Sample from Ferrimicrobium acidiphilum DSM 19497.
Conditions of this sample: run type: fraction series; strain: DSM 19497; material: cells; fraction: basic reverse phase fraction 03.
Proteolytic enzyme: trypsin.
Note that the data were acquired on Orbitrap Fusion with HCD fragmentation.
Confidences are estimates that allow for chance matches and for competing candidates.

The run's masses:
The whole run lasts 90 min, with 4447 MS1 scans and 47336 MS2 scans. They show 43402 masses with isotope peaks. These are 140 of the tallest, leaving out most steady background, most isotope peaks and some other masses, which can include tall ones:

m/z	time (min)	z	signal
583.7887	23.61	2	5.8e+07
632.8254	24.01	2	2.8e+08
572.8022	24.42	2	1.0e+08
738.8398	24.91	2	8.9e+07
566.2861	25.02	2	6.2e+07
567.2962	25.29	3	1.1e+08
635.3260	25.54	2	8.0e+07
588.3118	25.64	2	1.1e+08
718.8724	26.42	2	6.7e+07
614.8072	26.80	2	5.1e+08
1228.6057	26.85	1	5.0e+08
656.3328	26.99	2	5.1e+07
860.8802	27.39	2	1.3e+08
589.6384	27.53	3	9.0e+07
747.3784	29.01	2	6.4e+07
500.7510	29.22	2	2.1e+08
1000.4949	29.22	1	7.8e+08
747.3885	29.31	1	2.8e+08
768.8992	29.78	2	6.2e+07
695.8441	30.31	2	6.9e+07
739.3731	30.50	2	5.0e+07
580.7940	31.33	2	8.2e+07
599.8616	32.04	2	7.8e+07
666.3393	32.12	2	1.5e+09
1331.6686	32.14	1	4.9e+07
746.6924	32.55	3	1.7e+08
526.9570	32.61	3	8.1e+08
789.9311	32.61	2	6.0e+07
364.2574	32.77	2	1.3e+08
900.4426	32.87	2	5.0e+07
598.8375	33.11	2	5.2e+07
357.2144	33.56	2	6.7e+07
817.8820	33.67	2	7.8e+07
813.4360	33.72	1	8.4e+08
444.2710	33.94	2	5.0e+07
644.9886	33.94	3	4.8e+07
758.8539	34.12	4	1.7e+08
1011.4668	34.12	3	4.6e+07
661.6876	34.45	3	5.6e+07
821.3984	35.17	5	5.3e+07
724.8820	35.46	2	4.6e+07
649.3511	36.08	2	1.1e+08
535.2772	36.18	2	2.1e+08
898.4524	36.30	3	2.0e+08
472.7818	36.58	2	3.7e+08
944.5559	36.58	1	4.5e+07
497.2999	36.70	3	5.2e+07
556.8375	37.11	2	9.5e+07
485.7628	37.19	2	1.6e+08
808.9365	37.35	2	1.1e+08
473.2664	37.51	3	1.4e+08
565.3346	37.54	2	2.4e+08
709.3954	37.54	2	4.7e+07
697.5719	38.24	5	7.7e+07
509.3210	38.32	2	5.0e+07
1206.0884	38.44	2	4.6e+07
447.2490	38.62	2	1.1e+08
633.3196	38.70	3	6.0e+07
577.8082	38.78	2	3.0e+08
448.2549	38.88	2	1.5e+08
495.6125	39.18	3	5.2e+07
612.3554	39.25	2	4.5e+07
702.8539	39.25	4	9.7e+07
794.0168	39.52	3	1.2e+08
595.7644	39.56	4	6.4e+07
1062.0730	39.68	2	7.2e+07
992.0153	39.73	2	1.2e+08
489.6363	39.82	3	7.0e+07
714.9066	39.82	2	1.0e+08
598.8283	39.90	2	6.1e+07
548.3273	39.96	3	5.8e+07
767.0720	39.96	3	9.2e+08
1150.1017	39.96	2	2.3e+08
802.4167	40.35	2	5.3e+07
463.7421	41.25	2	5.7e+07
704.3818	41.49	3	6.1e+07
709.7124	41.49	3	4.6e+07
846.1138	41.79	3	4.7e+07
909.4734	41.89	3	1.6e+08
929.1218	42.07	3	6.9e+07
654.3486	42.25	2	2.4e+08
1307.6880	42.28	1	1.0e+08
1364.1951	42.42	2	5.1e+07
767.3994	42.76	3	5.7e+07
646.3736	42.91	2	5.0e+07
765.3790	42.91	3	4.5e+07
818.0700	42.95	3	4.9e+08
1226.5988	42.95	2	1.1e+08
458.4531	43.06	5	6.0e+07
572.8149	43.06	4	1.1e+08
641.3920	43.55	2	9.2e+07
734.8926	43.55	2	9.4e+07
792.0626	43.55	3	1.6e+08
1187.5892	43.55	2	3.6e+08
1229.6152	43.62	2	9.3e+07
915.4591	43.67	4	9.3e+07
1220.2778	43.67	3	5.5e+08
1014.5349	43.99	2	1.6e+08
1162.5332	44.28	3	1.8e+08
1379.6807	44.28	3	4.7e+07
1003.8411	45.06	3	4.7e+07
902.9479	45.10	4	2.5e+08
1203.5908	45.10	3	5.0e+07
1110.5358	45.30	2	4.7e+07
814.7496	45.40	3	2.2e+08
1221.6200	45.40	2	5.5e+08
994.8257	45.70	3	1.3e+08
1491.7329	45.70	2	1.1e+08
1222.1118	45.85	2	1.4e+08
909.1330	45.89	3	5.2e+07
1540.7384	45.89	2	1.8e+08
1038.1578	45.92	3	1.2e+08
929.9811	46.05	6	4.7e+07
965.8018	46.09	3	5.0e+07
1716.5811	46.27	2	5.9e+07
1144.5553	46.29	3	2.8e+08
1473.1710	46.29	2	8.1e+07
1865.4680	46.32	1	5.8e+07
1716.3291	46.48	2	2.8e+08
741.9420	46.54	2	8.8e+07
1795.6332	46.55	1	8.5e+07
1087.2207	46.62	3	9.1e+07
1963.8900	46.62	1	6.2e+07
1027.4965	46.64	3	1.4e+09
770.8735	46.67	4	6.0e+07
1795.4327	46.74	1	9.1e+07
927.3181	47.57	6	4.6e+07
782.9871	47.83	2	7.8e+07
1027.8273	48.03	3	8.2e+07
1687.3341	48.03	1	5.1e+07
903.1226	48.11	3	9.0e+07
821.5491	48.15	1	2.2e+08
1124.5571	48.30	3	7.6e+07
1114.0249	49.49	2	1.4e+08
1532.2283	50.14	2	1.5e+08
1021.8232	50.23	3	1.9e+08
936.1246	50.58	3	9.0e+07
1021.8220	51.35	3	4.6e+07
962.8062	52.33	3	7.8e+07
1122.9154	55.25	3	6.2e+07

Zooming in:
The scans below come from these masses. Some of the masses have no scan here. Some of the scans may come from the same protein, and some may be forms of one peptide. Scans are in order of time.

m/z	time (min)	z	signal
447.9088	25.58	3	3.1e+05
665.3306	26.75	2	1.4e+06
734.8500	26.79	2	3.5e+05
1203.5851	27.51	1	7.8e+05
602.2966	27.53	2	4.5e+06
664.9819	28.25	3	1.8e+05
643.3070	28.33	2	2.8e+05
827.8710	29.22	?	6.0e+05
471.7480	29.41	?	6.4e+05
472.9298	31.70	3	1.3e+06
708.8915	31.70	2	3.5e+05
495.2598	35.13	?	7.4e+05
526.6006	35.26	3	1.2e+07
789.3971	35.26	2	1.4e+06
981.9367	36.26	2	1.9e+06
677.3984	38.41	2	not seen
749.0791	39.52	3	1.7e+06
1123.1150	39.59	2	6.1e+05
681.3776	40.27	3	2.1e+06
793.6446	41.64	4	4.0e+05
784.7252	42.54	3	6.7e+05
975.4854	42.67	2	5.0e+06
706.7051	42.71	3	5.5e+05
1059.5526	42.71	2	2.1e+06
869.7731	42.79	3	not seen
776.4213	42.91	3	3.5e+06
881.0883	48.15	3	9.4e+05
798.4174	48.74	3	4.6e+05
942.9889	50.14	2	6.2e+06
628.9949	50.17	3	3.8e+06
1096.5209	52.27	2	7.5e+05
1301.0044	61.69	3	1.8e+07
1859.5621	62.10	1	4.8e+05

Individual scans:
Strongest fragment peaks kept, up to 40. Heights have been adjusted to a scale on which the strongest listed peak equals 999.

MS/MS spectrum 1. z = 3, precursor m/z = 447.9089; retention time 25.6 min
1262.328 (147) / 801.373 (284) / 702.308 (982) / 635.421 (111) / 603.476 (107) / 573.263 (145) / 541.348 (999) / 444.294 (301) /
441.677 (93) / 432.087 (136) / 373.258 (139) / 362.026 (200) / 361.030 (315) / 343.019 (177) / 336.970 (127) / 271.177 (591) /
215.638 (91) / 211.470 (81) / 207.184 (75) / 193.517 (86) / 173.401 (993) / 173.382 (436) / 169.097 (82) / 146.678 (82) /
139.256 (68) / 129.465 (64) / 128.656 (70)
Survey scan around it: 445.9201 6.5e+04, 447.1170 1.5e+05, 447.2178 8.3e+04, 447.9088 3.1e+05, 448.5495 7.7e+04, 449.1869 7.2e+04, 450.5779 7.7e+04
Candidates:
1) SVRN[+0.9840]DEVPAVVR - good, 85%
Protein: Magnesium-chelatase 38 kDa subunit (bchI1, A0A0D8FSZ9)
Interpreted peaks: 169.10: b2-H2O | 271.18: y5 2+ | 373.26: y3 | 444.29: y4 | 541.35: y5 | 573.26: b5 | 702.31: b6 | 801.37: b7

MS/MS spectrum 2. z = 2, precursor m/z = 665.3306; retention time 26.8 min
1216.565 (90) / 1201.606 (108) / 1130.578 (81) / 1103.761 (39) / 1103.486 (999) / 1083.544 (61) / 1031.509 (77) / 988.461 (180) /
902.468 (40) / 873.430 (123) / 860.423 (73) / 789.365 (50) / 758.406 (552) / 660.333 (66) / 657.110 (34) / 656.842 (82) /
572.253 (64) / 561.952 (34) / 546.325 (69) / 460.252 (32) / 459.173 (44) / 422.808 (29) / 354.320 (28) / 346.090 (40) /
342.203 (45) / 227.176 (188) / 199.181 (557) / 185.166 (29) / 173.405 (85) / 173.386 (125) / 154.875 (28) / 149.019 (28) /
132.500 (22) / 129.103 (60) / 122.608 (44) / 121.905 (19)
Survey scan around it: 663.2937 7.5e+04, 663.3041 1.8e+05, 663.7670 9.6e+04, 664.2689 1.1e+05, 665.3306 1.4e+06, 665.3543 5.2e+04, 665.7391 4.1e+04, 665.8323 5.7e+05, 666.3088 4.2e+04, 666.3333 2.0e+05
Candidates:
1) LIDDDPDGQLTK - firm, 99%
Protein: Acyl-CoA dehydrogenase (acdA3, A0A0D8FWK1)
Interpreted peaks: 129.10: y1-H2O | 199.18: a2 | 227.18: b2 | 342.20: b3 | 346.09: int. DDD | 459.17: int. IDDD | 546.33: y5 | 572.25: b5 | 758.41: y7 | 873.43: y8 | 988.46: y9 | 1103.49: y10 | 1216.57: y11

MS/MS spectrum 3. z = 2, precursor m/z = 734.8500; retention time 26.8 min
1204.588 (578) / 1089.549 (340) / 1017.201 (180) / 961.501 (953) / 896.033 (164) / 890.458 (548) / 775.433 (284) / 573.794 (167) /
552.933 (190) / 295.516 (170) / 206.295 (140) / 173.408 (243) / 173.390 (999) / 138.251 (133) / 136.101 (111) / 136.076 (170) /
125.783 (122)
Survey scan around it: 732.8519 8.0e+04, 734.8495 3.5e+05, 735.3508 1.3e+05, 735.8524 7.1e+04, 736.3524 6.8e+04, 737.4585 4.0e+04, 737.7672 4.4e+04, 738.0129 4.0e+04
Candidates:
1) YTDGAADSEVTLAR - good, 90%
Protein: (S)-mandelate dehydrogenase (mdlB2, A0A0D8FUE4)
Interpreted peaks: 136.08: immonium Y | 775.43: y7 | 890.46: y8 | 961.50: y9 | 1089.55: y11 | 1204.59: y12

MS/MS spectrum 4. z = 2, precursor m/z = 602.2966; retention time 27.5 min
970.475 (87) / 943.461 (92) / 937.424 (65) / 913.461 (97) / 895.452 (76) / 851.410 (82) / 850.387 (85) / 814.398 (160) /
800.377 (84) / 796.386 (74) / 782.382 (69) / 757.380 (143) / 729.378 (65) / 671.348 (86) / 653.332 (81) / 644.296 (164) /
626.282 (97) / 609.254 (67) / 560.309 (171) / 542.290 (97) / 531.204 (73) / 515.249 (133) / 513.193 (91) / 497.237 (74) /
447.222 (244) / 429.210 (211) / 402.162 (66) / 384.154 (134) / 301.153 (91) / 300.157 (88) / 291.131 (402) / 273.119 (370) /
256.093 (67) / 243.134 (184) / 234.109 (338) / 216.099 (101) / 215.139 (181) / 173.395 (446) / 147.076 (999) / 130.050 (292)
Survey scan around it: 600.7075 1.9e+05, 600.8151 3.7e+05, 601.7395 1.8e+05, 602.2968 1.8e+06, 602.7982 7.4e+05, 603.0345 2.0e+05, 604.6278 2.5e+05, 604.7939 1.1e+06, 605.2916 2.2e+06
Candidates:
1) LEGSQELGVGSQ - firm, 99%
Protein: Large ribosomal subunit protein uL3 (rplC, A0A0D8FYR0)
Interpreted peaks: 130.05: y1-NH3 | 147.08: y1 | 215.14: a2 | 216.10: y2-H2O | 234.11: y2 | 243.13: b2 | 273.12: y3-H2O | 291.13: y3 | 300.16: b3 | 301.15: int. GVGS | 402.16: int. EGSQ | 429.21: y5-H2O | 447.22: y5 | 497.24: b5-H2O | 515.25: b5 | 542.29: y6-H2O | 560.31: y6 | 626.28: b6-H2O | 644.30: b6 | 671.35: y7-H2O | 729.38: a7 | 757.38: b7 | 796.39: b8-H2O | 800.38: y8-NH3 | 814.40: b8 | 895.45: b9-H2O | 913.46: b9 | 943.46: y10-H2O | 970.48: b10

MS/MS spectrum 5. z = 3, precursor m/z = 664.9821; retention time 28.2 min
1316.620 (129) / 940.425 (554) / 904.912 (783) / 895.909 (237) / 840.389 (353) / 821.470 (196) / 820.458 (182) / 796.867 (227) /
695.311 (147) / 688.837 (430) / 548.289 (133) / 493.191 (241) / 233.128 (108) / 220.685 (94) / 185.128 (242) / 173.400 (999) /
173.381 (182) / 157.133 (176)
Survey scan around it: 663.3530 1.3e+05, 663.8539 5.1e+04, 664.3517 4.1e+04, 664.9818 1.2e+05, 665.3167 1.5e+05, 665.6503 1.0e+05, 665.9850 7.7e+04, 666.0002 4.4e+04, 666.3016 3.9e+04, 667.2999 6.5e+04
Candidates:
1) LAESSEPRPVAPEHPDDF - good, 90%
Protein: F0F1 ATP synthase subunit B (FEAC_08010, A0A0D8FYF9)
Interpreted peaks: 157.13: a2 | 185.13: b2 | 493.19: y4 | 688.84: y12 2+ | 796.87: y14 2+ | 840.39: y15 2+ | 895.91: y16-H2O 2+ | 904.91: y16 2+ | 940.43: y17 2+

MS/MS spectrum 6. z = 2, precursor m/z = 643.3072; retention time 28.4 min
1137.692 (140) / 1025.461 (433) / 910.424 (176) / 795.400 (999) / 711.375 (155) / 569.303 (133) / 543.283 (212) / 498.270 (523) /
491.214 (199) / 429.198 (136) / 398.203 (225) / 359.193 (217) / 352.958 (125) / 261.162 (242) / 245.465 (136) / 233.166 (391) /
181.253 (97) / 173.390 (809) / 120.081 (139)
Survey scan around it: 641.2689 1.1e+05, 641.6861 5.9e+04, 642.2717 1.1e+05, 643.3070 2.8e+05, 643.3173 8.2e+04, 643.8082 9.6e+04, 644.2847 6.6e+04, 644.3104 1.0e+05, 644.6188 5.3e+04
Candidates:
1) FLDDPEAPPER - firm, 99%
Protein: YecA family protein (FEAC_00450, A0A0D8FXV6)
Interpreted peaks: 120.08: immonium F | 233.17: a2 | 261.16: b2 | 398.20: y7 2+ | 491.21: b4 | 498.27: y4 | 569.30: y5 | 795.40: y7 | 910.42: y8 | 1025.46: y9

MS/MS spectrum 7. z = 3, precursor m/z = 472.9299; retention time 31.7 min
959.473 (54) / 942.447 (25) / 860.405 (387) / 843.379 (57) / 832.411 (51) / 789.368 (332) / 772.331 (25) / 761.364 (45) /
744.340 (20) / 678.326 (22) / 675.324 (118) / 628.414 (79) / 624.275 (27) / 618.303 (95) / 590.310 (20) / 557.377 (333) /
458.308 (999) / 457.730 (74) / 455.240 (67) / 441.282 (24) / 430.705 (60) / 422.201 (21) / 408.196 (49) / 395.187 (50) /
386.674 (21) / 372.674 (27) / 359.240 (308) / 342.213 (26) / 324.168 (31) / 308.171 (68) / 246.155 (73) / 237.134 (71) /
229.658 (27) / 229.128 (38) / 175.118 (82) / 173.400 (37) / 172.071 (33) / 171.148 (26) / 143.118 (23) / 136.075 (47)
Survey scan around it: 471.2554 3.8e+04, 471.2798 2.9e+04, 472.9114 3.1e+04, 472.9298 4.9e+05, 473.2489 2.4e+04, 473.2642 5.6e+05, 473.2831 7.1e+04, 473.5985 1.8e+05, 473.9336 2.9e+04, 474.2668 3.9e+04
Candidates:
1) VHAFYGNAVVLAR - firm, 99%
Protein: glycine dehydrogenase (aminomethyl-transferring) (gcvPB, A0A0D8FXH1)
Interpreted peaks: 136.08: immonium Y | 172.07: int. GN | 175.12: y1 | 229.13: y2-NH3 | 229.66: y4 2+ | 237.13: b2 | 246.16: y2 | 308.17: b3 | 342.21: y3-NH3 | 359.24: y3 | 386.67: b7-NH3 2+ | 395.19: b7 2+ | 430.71: b8 2+ | 441.28: y4-NH3 | 455.24: b4 | 458.31: y4 | 557.38: y5 | 590.31: a5 | 618.30: b5 | 628.41: y6 | 675.32: b6 | 789.37: b7 | 832.41: a8 | 843.38: b8-NH3 | 860.41: b8 | 942.45: b9-NH3 | 959.47: b9

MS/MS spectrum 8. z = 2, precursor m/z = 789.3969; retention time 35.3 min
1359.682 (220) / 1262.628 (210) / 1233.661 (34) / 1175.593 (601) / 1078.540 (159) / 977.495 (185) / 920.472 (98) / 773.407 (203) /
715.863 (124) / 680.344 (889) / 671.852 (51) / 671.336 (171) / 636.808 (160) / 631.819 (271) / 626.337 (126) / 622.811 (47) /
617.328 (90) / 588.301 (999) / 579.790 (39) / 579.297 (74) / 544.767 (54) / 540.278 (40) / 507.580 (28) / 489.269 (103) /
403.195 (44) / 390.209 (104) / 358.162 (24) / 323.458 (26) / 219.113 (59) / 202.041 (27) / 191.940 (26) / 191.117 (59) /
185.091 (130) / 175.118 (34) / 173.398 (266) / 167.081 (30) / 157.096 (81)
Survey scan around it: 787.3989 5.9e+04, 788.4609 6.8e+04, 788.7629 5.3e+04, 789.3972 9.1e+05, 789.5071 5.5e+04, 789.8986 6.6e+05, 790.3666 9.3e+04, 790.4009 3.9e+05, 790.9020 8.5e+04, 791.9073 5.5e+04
Candidates:
1) FAPSPTGFFHVGSAR - firm, 99%
Protein: Glutamate--tRNA ligase (gltX, A0A0D8FW12)
Interpreted peaks: 157.10: int. VG | 167.08: int. PS-H2O | 175.12: y1 | 185.09: int. PS | 191.12: a2 | 219.11: b2 | 390.21: y4 | 403.20: b4 | 579.30: y11-H2O 2+ | 579.79: y11-NH3 2+ | 588.30: y11 2+ | 622.81: y12-H2O 2+ | 626.34: y6 | 631.82: y12 2+ | 671.34: y13-H2O 2+ | 680.34: y13 2+ | 715.86: y14 2+ | 773.41: y7 | 920.47: y8 | 977.50: y9 | 1078.54: y10 | 1175.59: y11 | 1262.63: y12 | 1359.68: y13

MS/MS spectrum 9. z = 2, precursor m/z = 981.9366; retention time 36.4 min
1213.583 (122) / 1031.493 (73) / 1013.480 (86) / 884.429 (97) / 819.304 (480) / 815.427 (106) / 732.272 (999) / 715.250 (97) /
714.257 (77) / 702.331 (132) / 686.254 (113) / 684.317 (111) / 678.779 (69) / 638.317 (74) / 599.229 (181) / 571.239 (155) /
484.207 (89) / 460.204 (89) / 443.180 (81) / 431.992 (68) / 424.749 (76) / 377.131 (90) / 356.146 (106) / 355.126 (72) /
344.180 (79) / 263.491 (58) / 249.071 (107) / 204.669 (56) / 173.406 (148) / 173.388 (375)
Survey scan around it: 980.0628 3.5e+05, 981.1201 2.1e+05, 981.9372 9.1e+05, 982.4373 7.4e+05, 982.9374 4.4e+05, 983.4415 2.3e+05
Candidates:
1) LETVGSDITDLSPEEQDD - good, 90%
Protein: YecA family protein (FEAC_00450, A0A0D8FXV6)
Interpreted peaks: 249.07: y2 | 344.18: b3 | 356.15: int. PEE | 377.13: y3 | 443.18: int. SPEE | 484.21: int. PEEQ | 599.23: int. PEEQD | 684.32: b7-H2O | 702.33: b7 | 714.26: y6-H2O | 715.25: y6-NH3 | 732.27: y6 | 815.43: b8 | 819.30: y7 | 1013.48: b10-H2O | 1031.49: b10 | 1213.58: b12-H2O

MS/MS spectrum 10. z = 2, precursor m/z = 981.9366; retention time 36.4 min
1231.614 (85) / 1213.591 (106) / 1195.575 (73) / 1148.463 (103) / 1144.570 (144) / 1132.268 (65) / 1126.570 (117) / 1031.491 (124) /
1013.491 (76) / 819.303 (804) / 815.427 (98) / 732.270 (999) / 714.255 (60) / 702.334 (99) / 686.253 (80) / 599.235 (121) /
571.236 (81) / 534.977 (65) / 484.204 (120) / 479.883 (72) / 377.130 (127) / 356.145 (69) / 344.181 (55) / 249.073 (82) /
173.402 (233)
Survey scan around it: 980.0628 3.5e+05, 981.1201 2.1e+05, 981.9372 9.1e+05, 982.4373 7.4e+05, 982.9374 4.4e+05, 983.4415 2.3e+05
The same precursor as scan 9 and at about the same time. Recurring here: that scan's b3, b7, b8, b10, y2, y3, y6 and y7.
Candidates:
1) LETVGSDITDLSPEEQDD - good, 90%
Protein: YecA family protein (FEAC_00450, A0A0D8FXV6)
Interpreted peaks: 249.07: y2 | 344.18: b3 | 356.15: int. PEE | 377.13: y3 | 484.20: int. PEEQ | 599.24: int. PEEQD | 702.33: b7 | 714.26: y6-H2O | 732.27: y6 | 815.43: b8 | 819.30: y7 | 1013.49: b10-H2O | 1031.49: b10 | 1126.57: b11-H2O | 1144.57: b11 | 1148.46: y10 | 1213.59: b12-H2O | 1231.61: b12

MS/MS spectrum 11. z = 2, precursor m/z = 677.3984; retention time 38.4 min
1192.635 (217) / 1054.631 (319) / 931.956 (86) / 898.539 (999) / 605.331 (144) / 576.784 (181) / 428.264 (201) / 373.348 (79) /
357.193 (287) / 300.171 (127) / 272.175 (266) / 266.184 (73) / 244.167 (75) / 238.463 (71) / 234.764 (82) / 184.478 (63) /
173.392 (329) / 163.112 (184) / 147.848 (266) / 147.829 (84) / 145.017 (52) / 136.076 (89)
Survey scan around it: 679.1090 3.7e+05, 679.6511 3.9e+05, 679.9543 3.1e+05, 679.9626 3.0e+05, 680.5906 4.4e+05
Candidates:
1) WLGVPVVQVTQK - good, 90%
Protein: Protein translocase subunit SecD (secD, A0A0D8FXC6)
Interpreted peaks: 272.18: a2 | 300.17: b2 | 357.19: b3 | 898.54: y8 | 1054.63: y10

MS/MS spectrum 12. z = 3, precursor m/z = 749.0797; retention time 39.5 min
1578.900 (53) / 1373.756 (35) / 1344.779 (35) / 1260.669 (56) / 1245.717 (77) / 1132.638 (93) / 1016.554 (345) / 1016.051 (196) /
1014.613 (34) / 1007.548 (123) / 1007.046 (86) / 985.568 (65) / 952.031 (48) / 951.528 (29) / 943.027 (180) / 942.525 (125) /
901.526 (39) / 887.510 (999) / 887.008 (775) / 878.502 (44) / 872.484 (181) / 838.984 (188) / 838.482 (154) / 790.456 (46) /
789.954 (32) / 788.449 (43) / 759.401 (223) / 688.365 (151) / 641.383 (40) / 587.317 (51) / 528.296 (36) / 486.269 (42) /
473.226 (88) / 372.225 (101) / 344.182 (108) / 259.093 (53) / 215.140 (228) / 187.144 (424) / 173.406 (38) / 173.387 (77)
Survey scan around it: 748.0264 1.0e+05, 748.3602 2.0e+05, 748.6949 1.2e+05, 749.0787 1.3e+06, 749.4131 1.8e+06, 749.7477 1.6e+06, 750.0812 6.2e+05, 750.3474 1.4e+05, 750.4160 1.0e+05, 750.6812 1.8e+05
Candidates:
1) TLEEPPPHVIFILATTNPQK - firm, 99%
Protein: DNA polymerase III subunit gamma/tau (dnaX2, A0A0D8FWC9)
Interpreted peaks: 187.14: a2 | 215.14: b2 | 259.09: int. EE | 344.18: b3 | 372.23: y3 | 473.23: b4 | 486.27: y4 | 528.30: int. PPPHV | 587.32: y5 | 641.38: int. PPPHVI | 688.37: y6 | 759.40: y7 | 789.95: y14 2+ | 790.46: y14 2+ isotope | 838.48: y15 2+ | 838.98: y15 2+ isotope | 872.48: y8 | 878.50: y16-NH3 2+ | 887.01: y16 2+ | 887.51: y16 2+ isotope | 942.53: y17-H2O 2+ | 943.03: y17-H2O 2+ isotope | 951.53: y17 2+ | 952.03: y17 2+ isotope | 985.57: y9 | 1007.05: y18-H2O 2+ | 1007.55: y18-NH3 2+ | 1016.05: y18 2+ | 1016.55: y18 2+ isotope | 1132.64: y10 | 1245.72: y11 | 1260.67: b11 | 1344.78: y12 | 1373.76: b12 | 1578.90: y14

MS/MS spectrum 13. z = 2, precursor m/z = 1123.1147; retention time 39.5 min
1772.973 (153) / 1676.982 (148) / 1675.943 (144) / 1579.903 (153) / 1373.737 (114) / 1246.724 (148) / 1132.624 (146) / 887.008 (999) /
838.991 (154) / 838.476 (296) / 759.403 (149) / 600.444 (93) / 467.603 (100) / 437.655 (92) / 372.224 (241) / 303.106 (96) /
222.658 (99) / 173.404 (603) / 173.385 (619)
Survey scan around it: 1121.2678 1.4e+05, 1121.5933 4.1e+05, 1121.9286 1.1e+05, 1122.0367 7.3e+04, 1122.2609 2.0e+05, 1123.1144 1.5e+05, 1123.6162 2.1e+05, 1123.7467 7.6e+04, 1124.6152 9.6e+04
Same neutral mass as scan 12, in a different charge state and at about the same time. Recurring here: scan 12's b12, y3, y7, y10, y15 2+ and y16 2+.
Candidates:
1) TLEEPPPHVIFILATTNPQK - good, 90%
Protein: DNA polymerase III subunit gamma/tau (dnaX2, A0A0D8FWC9)
Interpreted peaks: 372.22: y3 | 759.40: y7 | 838.48: y15 2+ | 887.01: y16 2+ | 1132.62: y10 | 1373.74: b12 | 1675.94: y15 | 1772.97: y16

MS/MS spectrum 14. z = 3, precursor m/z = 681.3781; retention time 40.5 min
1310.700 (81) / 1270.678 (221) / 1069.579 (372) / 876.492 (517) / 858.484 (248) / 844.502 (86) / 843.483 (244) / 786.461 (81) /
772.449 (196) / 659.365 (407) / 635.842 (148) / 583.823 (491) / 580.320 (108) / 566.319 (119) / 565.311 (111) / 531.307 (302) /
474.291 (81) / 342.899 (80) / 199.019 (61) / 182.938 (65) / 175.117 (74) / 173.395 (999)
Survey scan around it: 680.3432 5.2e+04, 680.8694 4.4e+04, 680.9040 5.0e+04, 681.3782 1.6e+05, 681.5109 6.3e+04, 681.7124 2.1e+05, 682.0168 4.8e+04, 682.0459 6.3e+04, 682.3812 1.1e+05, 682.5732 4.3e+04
Candidates:
1) LTNVHPLTPPEAIQGWLR - firm, 99%
Protein: glycine dehydrogenase (aminomethyl-transferring) (gcvPB, A0A0D8FXH1)
Interpreted peaks: 175.12: y1 | 474.29: y3 | 531.31: y4 | 565.31: b5 | 583.82: y10 2+ | 635.84: b12 2+ | 659.37: y5 | 772.45: y6 | 843.48: y7 | 858.48: b8-H2O | 876.49: b8 | 1069.58: y9 | 1270.68: b12

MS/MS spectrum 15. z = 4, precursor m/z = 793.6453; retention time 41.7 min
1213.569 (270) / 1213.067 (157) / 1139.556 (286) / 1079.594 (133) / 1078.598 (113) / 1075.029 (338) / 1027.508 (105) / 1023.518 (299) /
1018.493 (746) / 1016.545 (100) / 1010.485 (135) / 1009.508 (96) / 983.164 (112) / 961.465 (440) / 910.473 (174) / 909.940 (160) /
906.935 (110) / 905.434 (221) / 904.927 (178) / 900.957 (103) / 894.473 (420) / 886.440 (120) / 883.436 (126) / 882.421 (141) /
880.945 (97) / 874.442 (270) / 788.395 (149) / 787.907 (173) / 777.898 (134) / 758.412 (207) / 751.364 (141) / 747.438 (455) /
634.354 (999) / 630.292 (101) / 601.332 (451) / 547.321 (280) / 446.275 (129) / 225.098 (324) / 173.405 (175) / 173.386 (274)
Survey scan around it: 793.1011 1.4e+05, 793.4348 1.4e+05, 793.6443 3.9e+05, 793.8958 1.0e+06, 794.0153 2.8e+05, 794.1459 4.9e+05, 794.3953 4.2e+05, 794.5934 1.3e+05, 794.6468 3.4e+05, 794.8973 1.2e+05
Candidates:
1) SHPGVTATMFETLANHNINIEM[+15.9949]ISTSAIR - good, 90%
Protein: Aspartokinase (ask, A0A0D8FUD5)
Interpreted peaks: 225.10: b2 | 446.28: y4 | 547.32: y5 | 630.29: b12 2+ | 634.35: y6 | 747.44: y7 | 882.42: b9 | 894.47: y8 | 904.93: b17 2+ | 905.43: b17 2+ isotope | 961.47: b18 2+ | 983.16: y27 3+ | 1018.49: b19 2+ | 1023.52: y9 | 1075.03: b20 2+ | 1139.56: b21 2+ | 1213.07: b22 2+ | 1213.57: b22 2+ isotope

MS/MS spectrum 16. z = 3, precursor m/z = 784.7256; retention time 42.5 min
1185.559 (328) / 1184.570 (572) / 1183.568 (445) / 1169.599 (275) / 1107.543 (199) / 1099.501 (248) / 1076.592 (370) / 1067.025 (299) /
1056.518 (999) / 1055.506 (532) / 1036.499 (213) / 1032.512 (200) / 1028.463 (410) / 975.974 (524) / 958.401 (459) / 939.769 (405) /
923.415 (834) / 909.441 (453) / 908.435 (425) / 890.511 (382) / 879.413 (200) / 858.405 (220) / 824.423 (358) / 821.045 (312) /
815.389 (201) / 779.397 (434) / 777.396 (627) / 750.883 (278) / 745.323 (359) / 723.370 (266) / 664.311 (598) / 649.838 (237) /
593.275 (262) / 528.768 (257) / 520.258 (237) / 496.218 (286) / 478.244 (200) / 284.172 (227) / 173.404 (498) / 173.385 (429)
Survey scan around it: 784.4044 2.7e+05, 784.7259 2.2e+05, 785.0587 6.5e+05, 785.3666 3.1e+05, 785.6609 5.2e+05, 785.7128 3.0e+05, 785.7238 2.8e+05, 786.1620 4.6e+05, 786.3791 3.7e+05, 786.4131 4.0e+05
Candidates:
1) FGRPIADNQGIQFMLADMATR - good, 90%
Protein: Acyl-CoA dehydrogenase (acdA3, A0A0D8FWK1)
Interpreted peaks: 478.24: y4 | 520.26: b10-NH3 2+ | 528.77: b10 2+ | 593.28: y5 | 664.31: y6 | 777.40: y7 | 779.40: b14-H2O 2+ | 908.44: y8 | 909.44: y8 isotope | 1055.51: y9 | 1056.52: b10 | 1169.60: b11 | 1183.57: y10 | 1184.57: y10 isotope

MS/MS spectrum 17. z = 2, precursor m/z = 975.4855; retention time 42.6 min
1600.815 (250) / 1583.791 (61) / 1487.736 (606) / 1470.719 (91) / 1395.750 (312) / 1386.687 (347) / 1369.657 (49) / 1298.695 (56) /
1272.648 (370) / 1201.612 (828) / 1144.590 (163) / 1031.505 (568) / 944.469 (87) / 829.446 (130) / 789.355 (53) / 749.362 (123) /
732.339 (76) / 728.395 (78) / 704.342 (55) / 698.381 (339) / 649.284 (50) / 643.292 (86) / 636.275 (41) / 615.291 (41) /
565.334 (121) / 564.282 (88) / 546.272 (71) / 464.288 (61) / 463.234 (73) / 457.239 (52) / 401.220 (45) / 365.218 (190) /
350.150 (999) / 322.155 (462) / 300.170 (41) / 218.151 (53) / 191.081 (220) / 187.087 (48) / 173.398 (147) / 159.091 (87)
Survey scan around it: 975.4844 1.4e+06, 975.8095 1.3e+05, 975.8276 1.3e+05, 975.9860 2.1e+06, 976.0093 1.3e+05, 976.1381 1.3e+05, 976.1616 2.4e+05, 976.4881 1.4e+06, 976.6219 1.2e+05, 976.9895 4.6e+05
Candidates:
1) YWITNAGISDTYTVFAK - firm, 99%
Protein: Acyl-CoA dehydrogenase (acdA3, A0A0D8FWK1)
Interpreted peaks: 159.09: immonium W | 218.15: y2 | 300.17: int. WI | 322.16: a2 | 350.15: b2 | 365.22: y3 | 401.22: int. WIT | 463.23: b3 | 464.29: y4 | 546.27: b4-H2O | 564.28: b4 | 565.33: y5 | 728.40: y6 | 732.34: b6-NH3 | 749.36: b6 | 789.36: b7-NH3 | 829.45: y7 | 944.47: y8 | 1031.51: y9 | 1144.59: y10 | 1201.61: y11 | 1272.65: y12 | 1369.66: y13-NH3 | 1386.69: y13 | 1470.72: y14-NH3 | 1487.74: y14 | 1583.79: y15-NH3 | 1600.82: y15

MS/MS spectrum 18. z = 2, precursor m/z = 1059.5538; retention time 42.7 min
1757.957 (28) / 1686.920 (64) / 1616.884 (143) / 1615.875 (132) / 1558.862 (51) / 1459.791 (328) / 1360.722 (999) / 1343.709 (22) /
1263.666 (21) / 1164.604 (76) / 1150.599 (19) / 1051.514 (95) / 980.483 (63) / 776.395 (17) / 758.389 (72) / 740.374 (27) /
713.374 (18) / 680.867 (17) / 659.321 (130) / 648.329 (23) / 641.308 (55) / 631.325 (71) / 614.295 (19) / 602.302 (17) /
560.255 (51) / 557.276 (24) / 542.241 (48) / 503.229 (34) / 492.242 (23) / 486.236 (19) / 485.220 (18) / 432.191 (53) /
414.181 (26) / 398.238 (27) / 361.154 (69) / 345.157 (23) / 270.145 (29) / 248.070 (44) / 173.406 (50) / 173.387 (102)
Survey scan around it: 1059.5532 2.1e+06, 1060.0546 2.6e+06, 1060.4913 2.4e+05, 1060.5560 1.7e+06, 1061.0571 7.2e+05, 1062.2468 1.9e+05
Candidates:
1) SC[+57.0215]LAAGVVPVIAGFQGVSTER - firm, 99%
Protein: Aspartokinase (ask, A0A0D8FUD5)
Interpreted peaks: 248.07: b2 | 345.16: int. C[+57.0215]LA | 361.15: b3 | 414.18: b4-H2O | 432.19: b4 | 485.22: b5-H2O | 492.24: y4 | 503.23: b5 | 542.24: b6-H2O | 560.26: b6 | 631.33: a7 | 641.31: b7-H2O | 648.33: y6 | 659.32: b7 | 680.87: y13 2+ | 740.37: b8-H2O | 758.39: b8 | 776.40: y7 | 980.48: y9 | 1051.51: y10 | 1164.60: y11 | 1263.67: y12 | 1343.71: y13-NH3 | 1360.72: y13 | 1459.79: y14 | 1558.86: y15 | 1615.88: y16 | 1616.88: y16 isotope | 1686.92: y17 | 1757.96: y18

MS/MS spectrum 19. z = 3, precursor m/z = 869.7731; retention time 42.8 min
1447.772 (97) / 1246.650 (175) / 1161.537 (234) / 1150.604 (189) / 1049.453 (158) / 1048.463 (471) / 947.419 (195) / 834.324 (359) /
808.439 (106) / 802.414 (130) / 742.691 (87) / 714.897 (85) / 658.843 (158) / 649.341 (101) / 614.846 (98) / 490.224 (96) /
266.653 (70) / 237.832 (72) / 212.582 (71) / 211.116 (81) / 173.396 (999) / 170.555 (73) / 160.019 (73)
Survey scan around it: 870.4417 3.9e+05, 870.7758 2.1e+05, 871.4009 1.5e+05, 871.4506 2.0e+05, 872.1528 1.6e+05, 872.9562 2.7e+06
Candidates:
1) AFQEVARPFVTSLITLNDDGEER - good, 90%
Protein: Glutamate--tRNA ligase (gltX, A0A0D8FW12)
Interpreted peaks: 490.22: y4 | 658.84: b12-NH3 2+ | 714.90: b13-H2O 2+ | 802.41: b7 | 834.32: y7 | 947.42: y8 | 1048.46: y9 | 1161.54: y10 | 1246.65: b11

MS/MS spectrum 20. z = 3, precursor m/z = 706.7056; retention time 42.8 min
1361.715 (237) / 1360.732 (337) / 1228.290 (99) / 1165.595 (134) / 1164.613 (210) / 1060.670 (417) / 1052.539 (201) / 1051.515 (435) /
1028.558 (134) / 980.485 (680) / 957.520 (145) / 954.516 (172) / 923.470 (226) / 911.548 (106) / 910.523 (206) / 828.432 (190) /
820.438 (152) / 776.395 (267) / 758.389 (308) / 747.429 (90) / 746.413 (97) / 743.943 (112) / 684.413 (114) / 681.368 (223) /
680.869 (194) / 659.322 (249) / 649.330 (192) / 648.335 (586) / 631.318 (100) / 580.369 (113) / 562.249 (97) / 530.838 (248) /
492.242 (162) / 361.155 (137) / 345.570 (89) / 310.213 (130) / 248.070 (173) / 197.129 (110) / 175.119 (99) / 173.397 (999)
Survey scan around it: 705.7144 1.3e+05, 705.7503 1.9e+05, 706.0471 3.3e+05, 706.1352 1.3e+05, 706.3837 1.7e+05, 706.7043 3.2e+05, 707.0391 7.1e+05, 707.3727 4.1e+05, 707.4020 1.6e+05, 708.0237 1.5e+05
Same neutral mass as scan 18, at another charge and at about the same time. The peaks in common include scan 18's y4, y6, y7, y9, y10, y11, y13 and y13 2+.
Candidates:
1) SC[+57.0215]LAAGVVPVIAGFQGVSTER - firm, 99%
Protein: Aspartokinase (ask, A0A0D8FUD5)
Interpreted peaks: 175.12: y1 | 197.13: int. VP | 248.07: b2 | 310.21: int. PVI | 361.16: b3 | 492.24: y4 | 631.32: y6-NH3 | 648.34: y6 | 659.32: b7 | 680.87: y13 2+ | 681.37: y13 2+ isotope | 758.39: b8 | 776.40: y7 | 923.47: y8 | 954.52: b10 | 980.49: y9 | 1051.52: y10 | 1164.61: y11 | 1360.73: y13

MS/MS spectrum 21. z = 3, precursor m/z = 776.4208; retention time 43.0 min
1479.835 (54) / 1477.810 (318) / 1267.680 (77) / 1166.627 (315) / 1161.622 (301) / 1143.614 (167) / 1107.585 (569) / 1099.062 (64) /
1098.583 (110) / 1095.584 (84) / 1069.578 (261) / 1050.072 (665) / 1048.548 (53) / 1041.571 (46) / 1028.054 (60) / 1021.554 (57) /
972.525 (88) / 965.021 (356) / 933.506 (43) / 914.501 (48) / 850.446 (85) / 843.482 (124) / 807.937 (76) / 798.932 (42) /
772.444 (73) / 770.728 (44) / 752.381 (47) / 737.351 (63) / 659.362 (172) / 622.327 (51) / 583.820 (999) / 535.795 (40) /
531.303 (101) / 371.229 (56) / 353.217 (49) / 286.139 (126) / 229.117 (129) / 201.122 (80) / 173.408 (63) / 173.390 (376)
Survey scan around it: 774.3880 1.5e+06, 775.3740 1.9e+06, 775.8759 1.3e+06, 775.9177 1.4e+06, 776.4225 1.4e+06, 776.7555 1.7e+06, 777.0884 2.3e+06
Relative to scan 14, the neutral mass is about 285.13 Da heavier. Shared peaks include that scan's y4, y5, y6, y7, y9 and y10 2+. Moved by the same mass: scan 14's b5 to 850.45 (b8 here), b8 to 1161.62 (b11 here).
Candidates:
1) IDGLTNVHPLTPPEAIQGWLR - firm, 99%
Protein: glycine dehydrogenase (aminomethyl-transferring) (gcvPB, A0A0D8FXH1)
Interpreted peaks: 201.12: a2 | 229.12: b2 | 286.14: b3 | 531.30: y4 | 583.82: y10 2+ | 659.36: y5 | 772.44: y6 | 798.93: y14-H2O 2+ | 807.94: y14 2+ | 843.48: y7 | 850.45: b8 | 914.50: y16 2+ | 965.02: y17 2+ | 972.53: y8 | 1021.55: y18 2+ | 1050.07: y19 2+ | 1069.58: y9 | 1098.58: y20-H2O 2+ | 1099.06: y20-NH3 2+ | 1107.59: y20 2+ | 1143.61: b11-H2O | 1161.62: b11 | 1166.63: y10 | 1267.68: y11 | 1477.81: y13

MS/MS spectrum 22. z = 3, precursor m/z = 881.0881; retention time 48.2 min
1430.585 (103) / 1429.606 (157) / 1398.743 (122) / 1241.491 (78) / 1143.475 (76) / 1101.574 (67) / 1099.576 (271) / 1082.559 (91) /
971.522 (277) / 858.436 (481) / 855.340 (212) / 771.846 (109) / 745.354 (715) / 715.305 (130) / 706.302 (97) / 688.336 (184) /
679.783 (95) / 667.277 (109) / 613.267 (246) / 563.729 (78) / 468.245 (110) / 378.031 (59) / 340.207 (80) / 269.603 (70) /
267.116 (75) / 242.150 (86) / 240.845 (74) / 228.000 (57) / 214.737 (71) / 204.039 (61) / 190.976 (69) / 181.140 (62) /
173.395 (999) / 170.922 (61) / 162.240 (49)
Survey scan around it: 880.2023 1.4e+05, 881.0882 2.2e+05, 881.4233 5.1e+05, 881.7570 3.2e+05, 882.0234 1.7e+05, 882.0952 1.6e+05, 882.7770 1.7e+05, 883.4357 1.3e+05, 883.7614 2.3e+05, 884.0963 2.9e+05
Candidates:
1) M[+15.9949]FASDVGMSTTVDALQLLGGYGYTK - good, 85%
2) MFASDVGM[+15.9949]STTVDALQLLGGYGYTK - speculative, 5%
The doubt is over which residue is modified.
Protein: Acyl-CoA dehydrogenase (acdA3, A0A0D8FWK1)
Interpreted peaks, taking the likeliest candidate: 242.15: int. LQ | 267.12: a2 | 468.25: y4 | 667.28: b6 | 688.34: y6 | 745.35: y7 | 855.34: b8 | 858.44: y8 | 971.52: y9 | 1082.56: y10-NH3 | 1099.58: y10 | 1398.74: y13 | 1429.61: b14

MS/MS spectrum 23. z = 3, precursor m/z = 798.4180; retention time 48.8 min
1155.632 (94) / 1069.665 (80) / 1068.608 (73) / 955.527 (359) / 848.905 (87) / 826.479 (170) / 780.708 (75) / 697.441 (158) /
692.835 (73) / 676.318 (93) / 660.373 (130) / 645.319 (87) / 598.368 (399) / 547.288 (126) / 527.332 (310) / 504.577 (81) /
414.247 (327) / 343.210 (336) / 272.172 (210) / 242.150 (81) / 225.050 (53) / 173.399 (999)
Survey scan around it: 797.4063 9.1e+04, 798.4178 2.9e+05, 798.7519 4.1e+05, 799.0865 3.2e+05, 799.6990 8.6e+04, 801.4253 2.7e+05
Candidates:
1) AGIAYALSTMGTTSIEEVALAAPR - firm, 99%
Protein: (S)-mandelate dehydrogenase (mdlB2, A0A0D8FUE4)
Interpreted peaks: 242.15: b3 | 272.17: y2 | 343.21: y3 | 414.25: y4 | 527.33: y5 | 547.29: b6 | 598.37: y6 | 660.37: b7 | 697.44: y7 | 826.48: y8 | 955.53: y9 | 1068.61: y10 | 1155.63: y11

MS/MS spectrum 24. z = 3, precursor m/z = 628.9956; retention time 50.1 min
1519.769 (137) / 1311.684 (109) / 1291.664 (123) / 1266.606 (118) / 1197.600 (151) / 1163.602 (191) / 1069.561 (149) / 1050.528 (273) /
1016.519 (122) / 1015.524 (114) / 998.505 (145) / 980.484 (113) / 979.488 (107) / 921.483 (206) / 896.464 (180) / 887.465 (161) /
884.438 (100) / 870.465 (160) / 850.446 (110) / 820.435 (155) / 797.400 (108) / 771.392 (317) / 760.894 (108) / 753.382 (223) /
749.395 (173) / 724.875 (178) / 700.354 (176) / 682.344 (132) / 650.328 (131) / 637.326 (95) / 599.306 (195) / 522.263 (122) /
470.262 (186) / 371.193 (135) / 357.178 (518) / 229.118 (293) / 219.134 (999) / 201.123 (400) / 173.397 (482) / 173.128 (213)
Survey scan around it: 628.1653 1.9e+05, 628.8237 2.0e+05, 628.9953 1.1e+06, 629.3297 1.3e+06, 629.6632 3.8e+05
Candidates:
1) VEQLETAVQALHEAFSL - firm, 99%
Protein: Aspartokinase (ask, A0A0D8FUD5)
Interpreted peaks: 201.12: a2 | 219.13: y2 | 229.12: b2 | 357.18: b3 | 371.19: int. EQL | 470.26: b4 | 599.31: b5 | 682.34: b6-H2O | 700.35: b6 | 724.88: b13 2+ | 753.38: b7-H2O | 771.39: b7 | 870.47: b8 | 887.47: y8 | 1015.52: y9 | 1016.52: y9 isotope | 1069.56: b10 | 1519.77: b14

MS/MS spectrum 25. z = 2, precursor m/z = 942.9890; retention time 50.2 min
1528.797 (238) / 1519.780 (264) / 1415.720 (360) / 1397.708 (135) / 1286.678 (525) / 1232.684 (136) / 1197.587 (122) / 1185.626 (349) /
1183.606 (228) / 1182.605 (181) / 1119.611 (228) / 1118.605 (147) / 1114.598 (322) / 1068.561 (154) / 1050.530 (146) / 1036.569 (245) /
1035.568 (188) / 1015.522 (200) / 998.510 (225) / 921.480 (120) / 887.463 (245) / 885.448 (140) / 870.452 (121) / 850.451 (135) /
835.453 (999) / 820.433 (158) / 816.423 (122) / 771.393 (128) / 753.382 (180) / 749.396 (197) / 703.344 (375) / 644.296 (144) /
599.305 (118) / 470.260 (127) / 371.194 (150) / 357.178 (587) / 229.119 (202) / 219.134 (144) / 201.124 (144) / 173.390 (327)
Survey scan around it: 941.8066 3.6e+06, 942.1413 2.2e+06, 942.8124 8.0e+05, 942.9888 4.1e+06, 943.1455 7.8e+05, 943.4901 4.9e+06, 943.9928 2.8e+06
The same neutral mass as scan 24, at another charge and at about the same time. Recurring here: scan 24's b4, b5, b7, b8, b14, y2, y8 and y9.
Candidates:
1) VEQLETAVQALHEAFSL - firm, 99%
Protein: Aspartokinase (ask, A0A0D8FUD5)
Interpreted peaks: 201.12: a2 | 219.13: y2 | 229.12: b2 | 357.18: b3 | 371.19: int. EQL | 470.26: b4 | 599.31: b5 | 703.34: y6 | 753.38: b7-H2O | 771.39: b7 | 816.42: y7 | 870.45: b8 | 887.46: y8 | 998.51: b9 | 1015.52: y9 | 1114.60: y10 | 1185.63: y11 | 1286.68: y12 | 1397.71: y13-H2O | 1415.72: y13 | 1519.78: b14 | 1528.80: y14

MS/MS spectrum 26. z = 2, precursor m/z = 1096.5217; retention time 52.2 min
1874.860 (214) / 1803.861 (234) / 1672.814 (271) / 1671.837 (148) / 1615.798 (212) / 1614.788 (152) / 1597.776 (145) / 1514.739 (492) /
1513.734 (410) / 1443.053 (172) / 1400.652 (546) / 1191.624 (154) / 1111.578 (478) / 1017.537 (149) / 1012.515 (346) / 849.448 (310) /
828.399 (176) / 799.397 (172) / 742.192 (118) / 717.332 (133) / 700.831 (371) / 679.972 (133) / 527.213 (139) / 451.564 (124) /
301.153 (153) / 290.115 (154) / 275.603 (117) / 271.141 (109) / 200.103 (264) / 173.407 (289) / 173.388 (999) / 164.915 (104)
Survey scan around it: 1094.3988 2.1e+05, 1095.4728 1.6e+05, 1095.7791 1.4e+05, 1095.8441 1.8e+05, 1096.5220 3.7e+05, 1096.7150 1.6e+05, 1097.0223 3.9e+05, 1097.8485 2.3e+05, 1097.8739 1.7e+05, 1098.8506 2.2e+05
Candidates:
1) LLNELEHYVC[+57.0215]EITGMAQAT - good, 90%
Protein: glycine dehydrogenase (aminomethyl-transferring) (gcvPB, A0A0D8FXH1)
Interpreted peaks: 200.10: int. AQ | 271.14: int. AQA | 290.12: int. TGM | 301.15: y3-H2O | 700.83: b11 2+ | 849.45: b7 | 1012.52: b8 | 1111.58: b9 | 1400.65: b11 | 1513.73: b12 | 1514.74: b12 isotope | 1597.78: b13-NH3 | 1614.79: b13 | 1615.80: b13 isotope

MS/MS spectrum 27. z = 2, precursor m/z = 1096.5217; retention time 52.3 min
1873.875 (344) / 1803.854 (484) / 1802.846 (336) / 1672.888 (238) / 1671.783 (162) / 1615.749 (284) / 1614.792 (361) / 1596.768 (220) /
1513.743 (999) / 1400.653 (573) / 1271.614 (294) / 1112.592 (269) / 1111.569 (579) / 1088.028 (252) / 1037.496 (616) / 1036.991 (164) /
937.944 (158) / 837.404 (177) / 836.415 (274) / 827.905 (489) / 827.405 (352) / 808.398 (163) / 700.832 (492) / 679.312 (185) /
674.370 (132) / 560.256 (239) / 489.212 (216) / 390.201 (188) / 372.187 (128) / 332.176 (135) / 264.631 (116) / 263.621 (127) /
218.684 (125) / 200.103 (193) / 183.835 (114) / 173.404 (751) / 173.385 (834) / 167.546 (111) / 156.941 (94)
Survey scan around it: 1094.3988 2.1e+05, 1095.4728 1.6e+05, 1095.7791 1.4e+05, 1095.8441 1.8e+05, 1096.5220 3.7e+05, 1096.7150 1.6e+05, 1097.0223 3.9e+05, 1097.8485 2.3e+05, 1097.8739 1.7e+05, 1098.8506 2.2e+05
The same precursor as scan 26 and at about the same time. The peaks in common include scan 26's b9, b11, b11 2+, b12 and b13.
Candidates:
1) LLNELEHYVC[+57.0215]EITGMAQAT - firm, 99%
Protein: glycine dehydrogenase (aminomethyl-transferring) (gcvPB, A0A0D8FXH1)
Interpreted peaks: 200.10: int. AQ | 372.19: y4-H2O | 390.20: y4 | 560.26: y6-H2O | 679.31: y7 | 700.83: b11 2+ | 827.41: b14-H2O 2+ | 827.91: b14-NH3 2+ | 836.42: b14 2+ | 1036.99: b18 2+ | 1088.03: parent-NH3 2+ | 1111.57: b9 | 1271.61: b10 | 1400.65: b11 | 1513.74: b12 | 1596.77: b13-H2O | 1614.79: b13 | 1671.78: b14 | 1802.85: b15 | 1803.85: b15 isotope | 1873.88: b16

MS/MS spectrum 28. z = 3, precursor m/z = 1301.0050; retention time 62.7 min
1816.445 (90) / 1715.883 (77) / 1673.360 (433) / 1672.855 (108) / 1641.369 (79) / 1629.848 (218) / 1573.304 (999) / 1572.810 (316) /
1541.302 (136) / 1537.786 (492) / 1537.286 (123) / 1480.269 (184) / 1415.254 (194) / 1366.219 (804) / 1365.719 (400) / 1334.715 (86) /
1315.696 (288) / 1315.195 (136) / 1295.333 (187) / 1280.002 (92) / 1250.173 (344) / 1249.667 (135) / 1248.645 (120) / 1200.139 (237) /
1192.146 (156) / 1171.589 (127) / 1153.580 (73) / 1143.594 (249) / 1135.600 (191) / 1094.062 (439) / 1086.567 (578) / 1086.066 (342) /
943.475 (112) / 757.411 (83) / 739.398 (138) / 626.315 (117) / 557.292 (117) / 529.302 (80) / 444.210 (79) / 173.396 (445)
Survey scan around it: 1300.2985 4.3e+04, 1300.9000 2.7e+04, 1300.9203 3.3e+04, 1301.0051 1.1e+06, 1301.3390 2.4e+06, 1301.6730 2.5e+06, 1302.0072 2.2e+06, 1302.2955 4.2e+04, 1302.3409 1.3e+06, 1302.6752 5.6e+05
Candidates: none found

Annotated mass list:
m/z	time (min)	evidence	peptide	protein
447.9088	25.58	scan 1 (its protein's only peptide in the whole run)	SVRN[+0.9840]DEVPAVVR	bchI1 (rests on one peptide)
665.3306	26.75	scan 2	LIDDDPDGQLTK	acdA3
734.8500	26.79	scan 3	YTDGAADSEVTLAR	mdlB2
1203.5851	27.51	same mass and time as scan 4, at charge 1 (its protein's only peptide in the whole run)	LEGSQELGVGSQ	rplC (rests on one peptide)
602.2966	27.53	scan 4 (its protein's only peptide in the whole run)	LEGSQELGVGSQ	rplC (rests on one peptide)
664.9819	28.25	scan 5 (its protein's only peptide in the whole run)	LAESSEPRPVAPEHPDDF	F0F1 ATP synthase subunit B (A0A0D8FYF9) (rests on one peptide)
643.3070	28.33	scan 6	FLDDPEAPPER	YecA family protein (A0A0D8FXV6)
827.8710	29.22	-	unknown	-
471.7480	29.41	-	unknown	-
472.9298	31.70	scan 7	VHAFYGNAVVLAR	gcvPB
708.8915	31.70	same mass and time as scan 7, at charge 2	VHAFYGNAVVLAR	gcvPB
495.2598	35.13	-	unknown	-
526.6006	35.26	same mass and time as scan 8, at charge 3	FAPSPTGFFHVGSAR	gltX
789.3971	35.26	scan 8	FAPSPTGFFHVGSAR	gltX
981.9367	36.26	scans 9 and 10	LETVGSDITDLSPEEQDD	YecA family protein (A0A0D8FXV6)
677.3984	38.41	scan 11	WLGVPVVQVTQK	secD
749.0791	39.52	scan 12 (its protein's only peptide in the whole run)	TLEEPPPHVIFILATTNPQK	dnaX2 (rests on one peptide)
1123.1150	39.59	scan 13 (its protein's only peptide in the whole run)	TLEEPPPHVIFILATTNPQK	dnaX2 (rests on one peptide)
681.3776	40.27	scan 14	LTNVHPLTPPEAIQGWLR	gcvPB
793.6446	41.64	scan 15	SHPGVTATMFETLANHNINIEM[+15.9949]ISTSAIR	ask
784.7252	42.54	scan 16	FGRPIADNQGIQFMLADMATR	acdA3
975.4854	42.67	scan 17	YWITNAGISDTYTVFAK	acdA3
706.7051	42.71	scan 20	SC[+57.0215]LAAGVVPVIAGFQGVSTER	ask
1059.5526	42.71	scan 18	SC[+57.0215]LAAGVVPVIAGFQGVSTER	ask
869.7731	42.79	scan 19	AFQEVARPFVTSLITLNDDGEER	gltX
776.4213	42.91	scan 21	IDGLTNVHPLTPPEAIQGWLR	gcvPB
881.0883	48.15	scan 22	M[+15.9949]FASDVGMSTTVDALQLLGGYGYTK (site uncertain)	acdA3
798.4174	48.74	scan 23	AGIAYALSTMGTTSIEEVALAAPR	mdlB2
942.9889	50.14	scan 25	VEQLETAVQALHEAFSL	ask
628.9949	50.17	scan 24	VEQLETAVQALHEAFSL	ask
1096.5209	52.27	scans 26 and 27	LLNELEHYVC[+57.0215]EITGMAQAT	gcvPB
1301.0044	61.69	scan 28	unknown	-
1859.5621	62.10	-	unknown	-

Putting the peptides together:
- Scans 2, 16, 17 and 22: 4 peptides of Acyl-CoA dehydrogenase (acdA3, A0A0D8FWK1). These scans cover residues 175-191, 290-310, 324-335 and 342-366 of its 402 residues.
- Scans 3 and 23: 2 peptides of (S)-mandelate dehydrogenase (mdlB2, A0A0D8FUE4). These scans cover residues 53-66 and 128-151 of its 402 residues.
- Scans 6, 9 and 10: 2 peptides of YecA family protein (FEAC_00450, A0A0D8FXV6). These scans cover residues 16-26 and 187-204 of its 204 residues.
- Scans 7, 14, 21, 26 and 27: 4 peptides of glycine dehydrogenase (aminomethyl-transferring) (gcvPB, A0A0D8FXH1). These scans cover residues 111-150 and 340-352 of its 504 residues.
- Scans 8 and 19: 2 peptides of Glutamate--tRNA ligase (gltX, A0A0D8FW12). These scans cover residues 11-25 and 316-338 of its 468 residues.
- Scans 15, 18, 20, 24 and 25: 3 peptides of Aspartokinase (ask, A0A0D8FUD5). These scans cover residues 111-131, 339-367 and 374-390 of its 390 residues.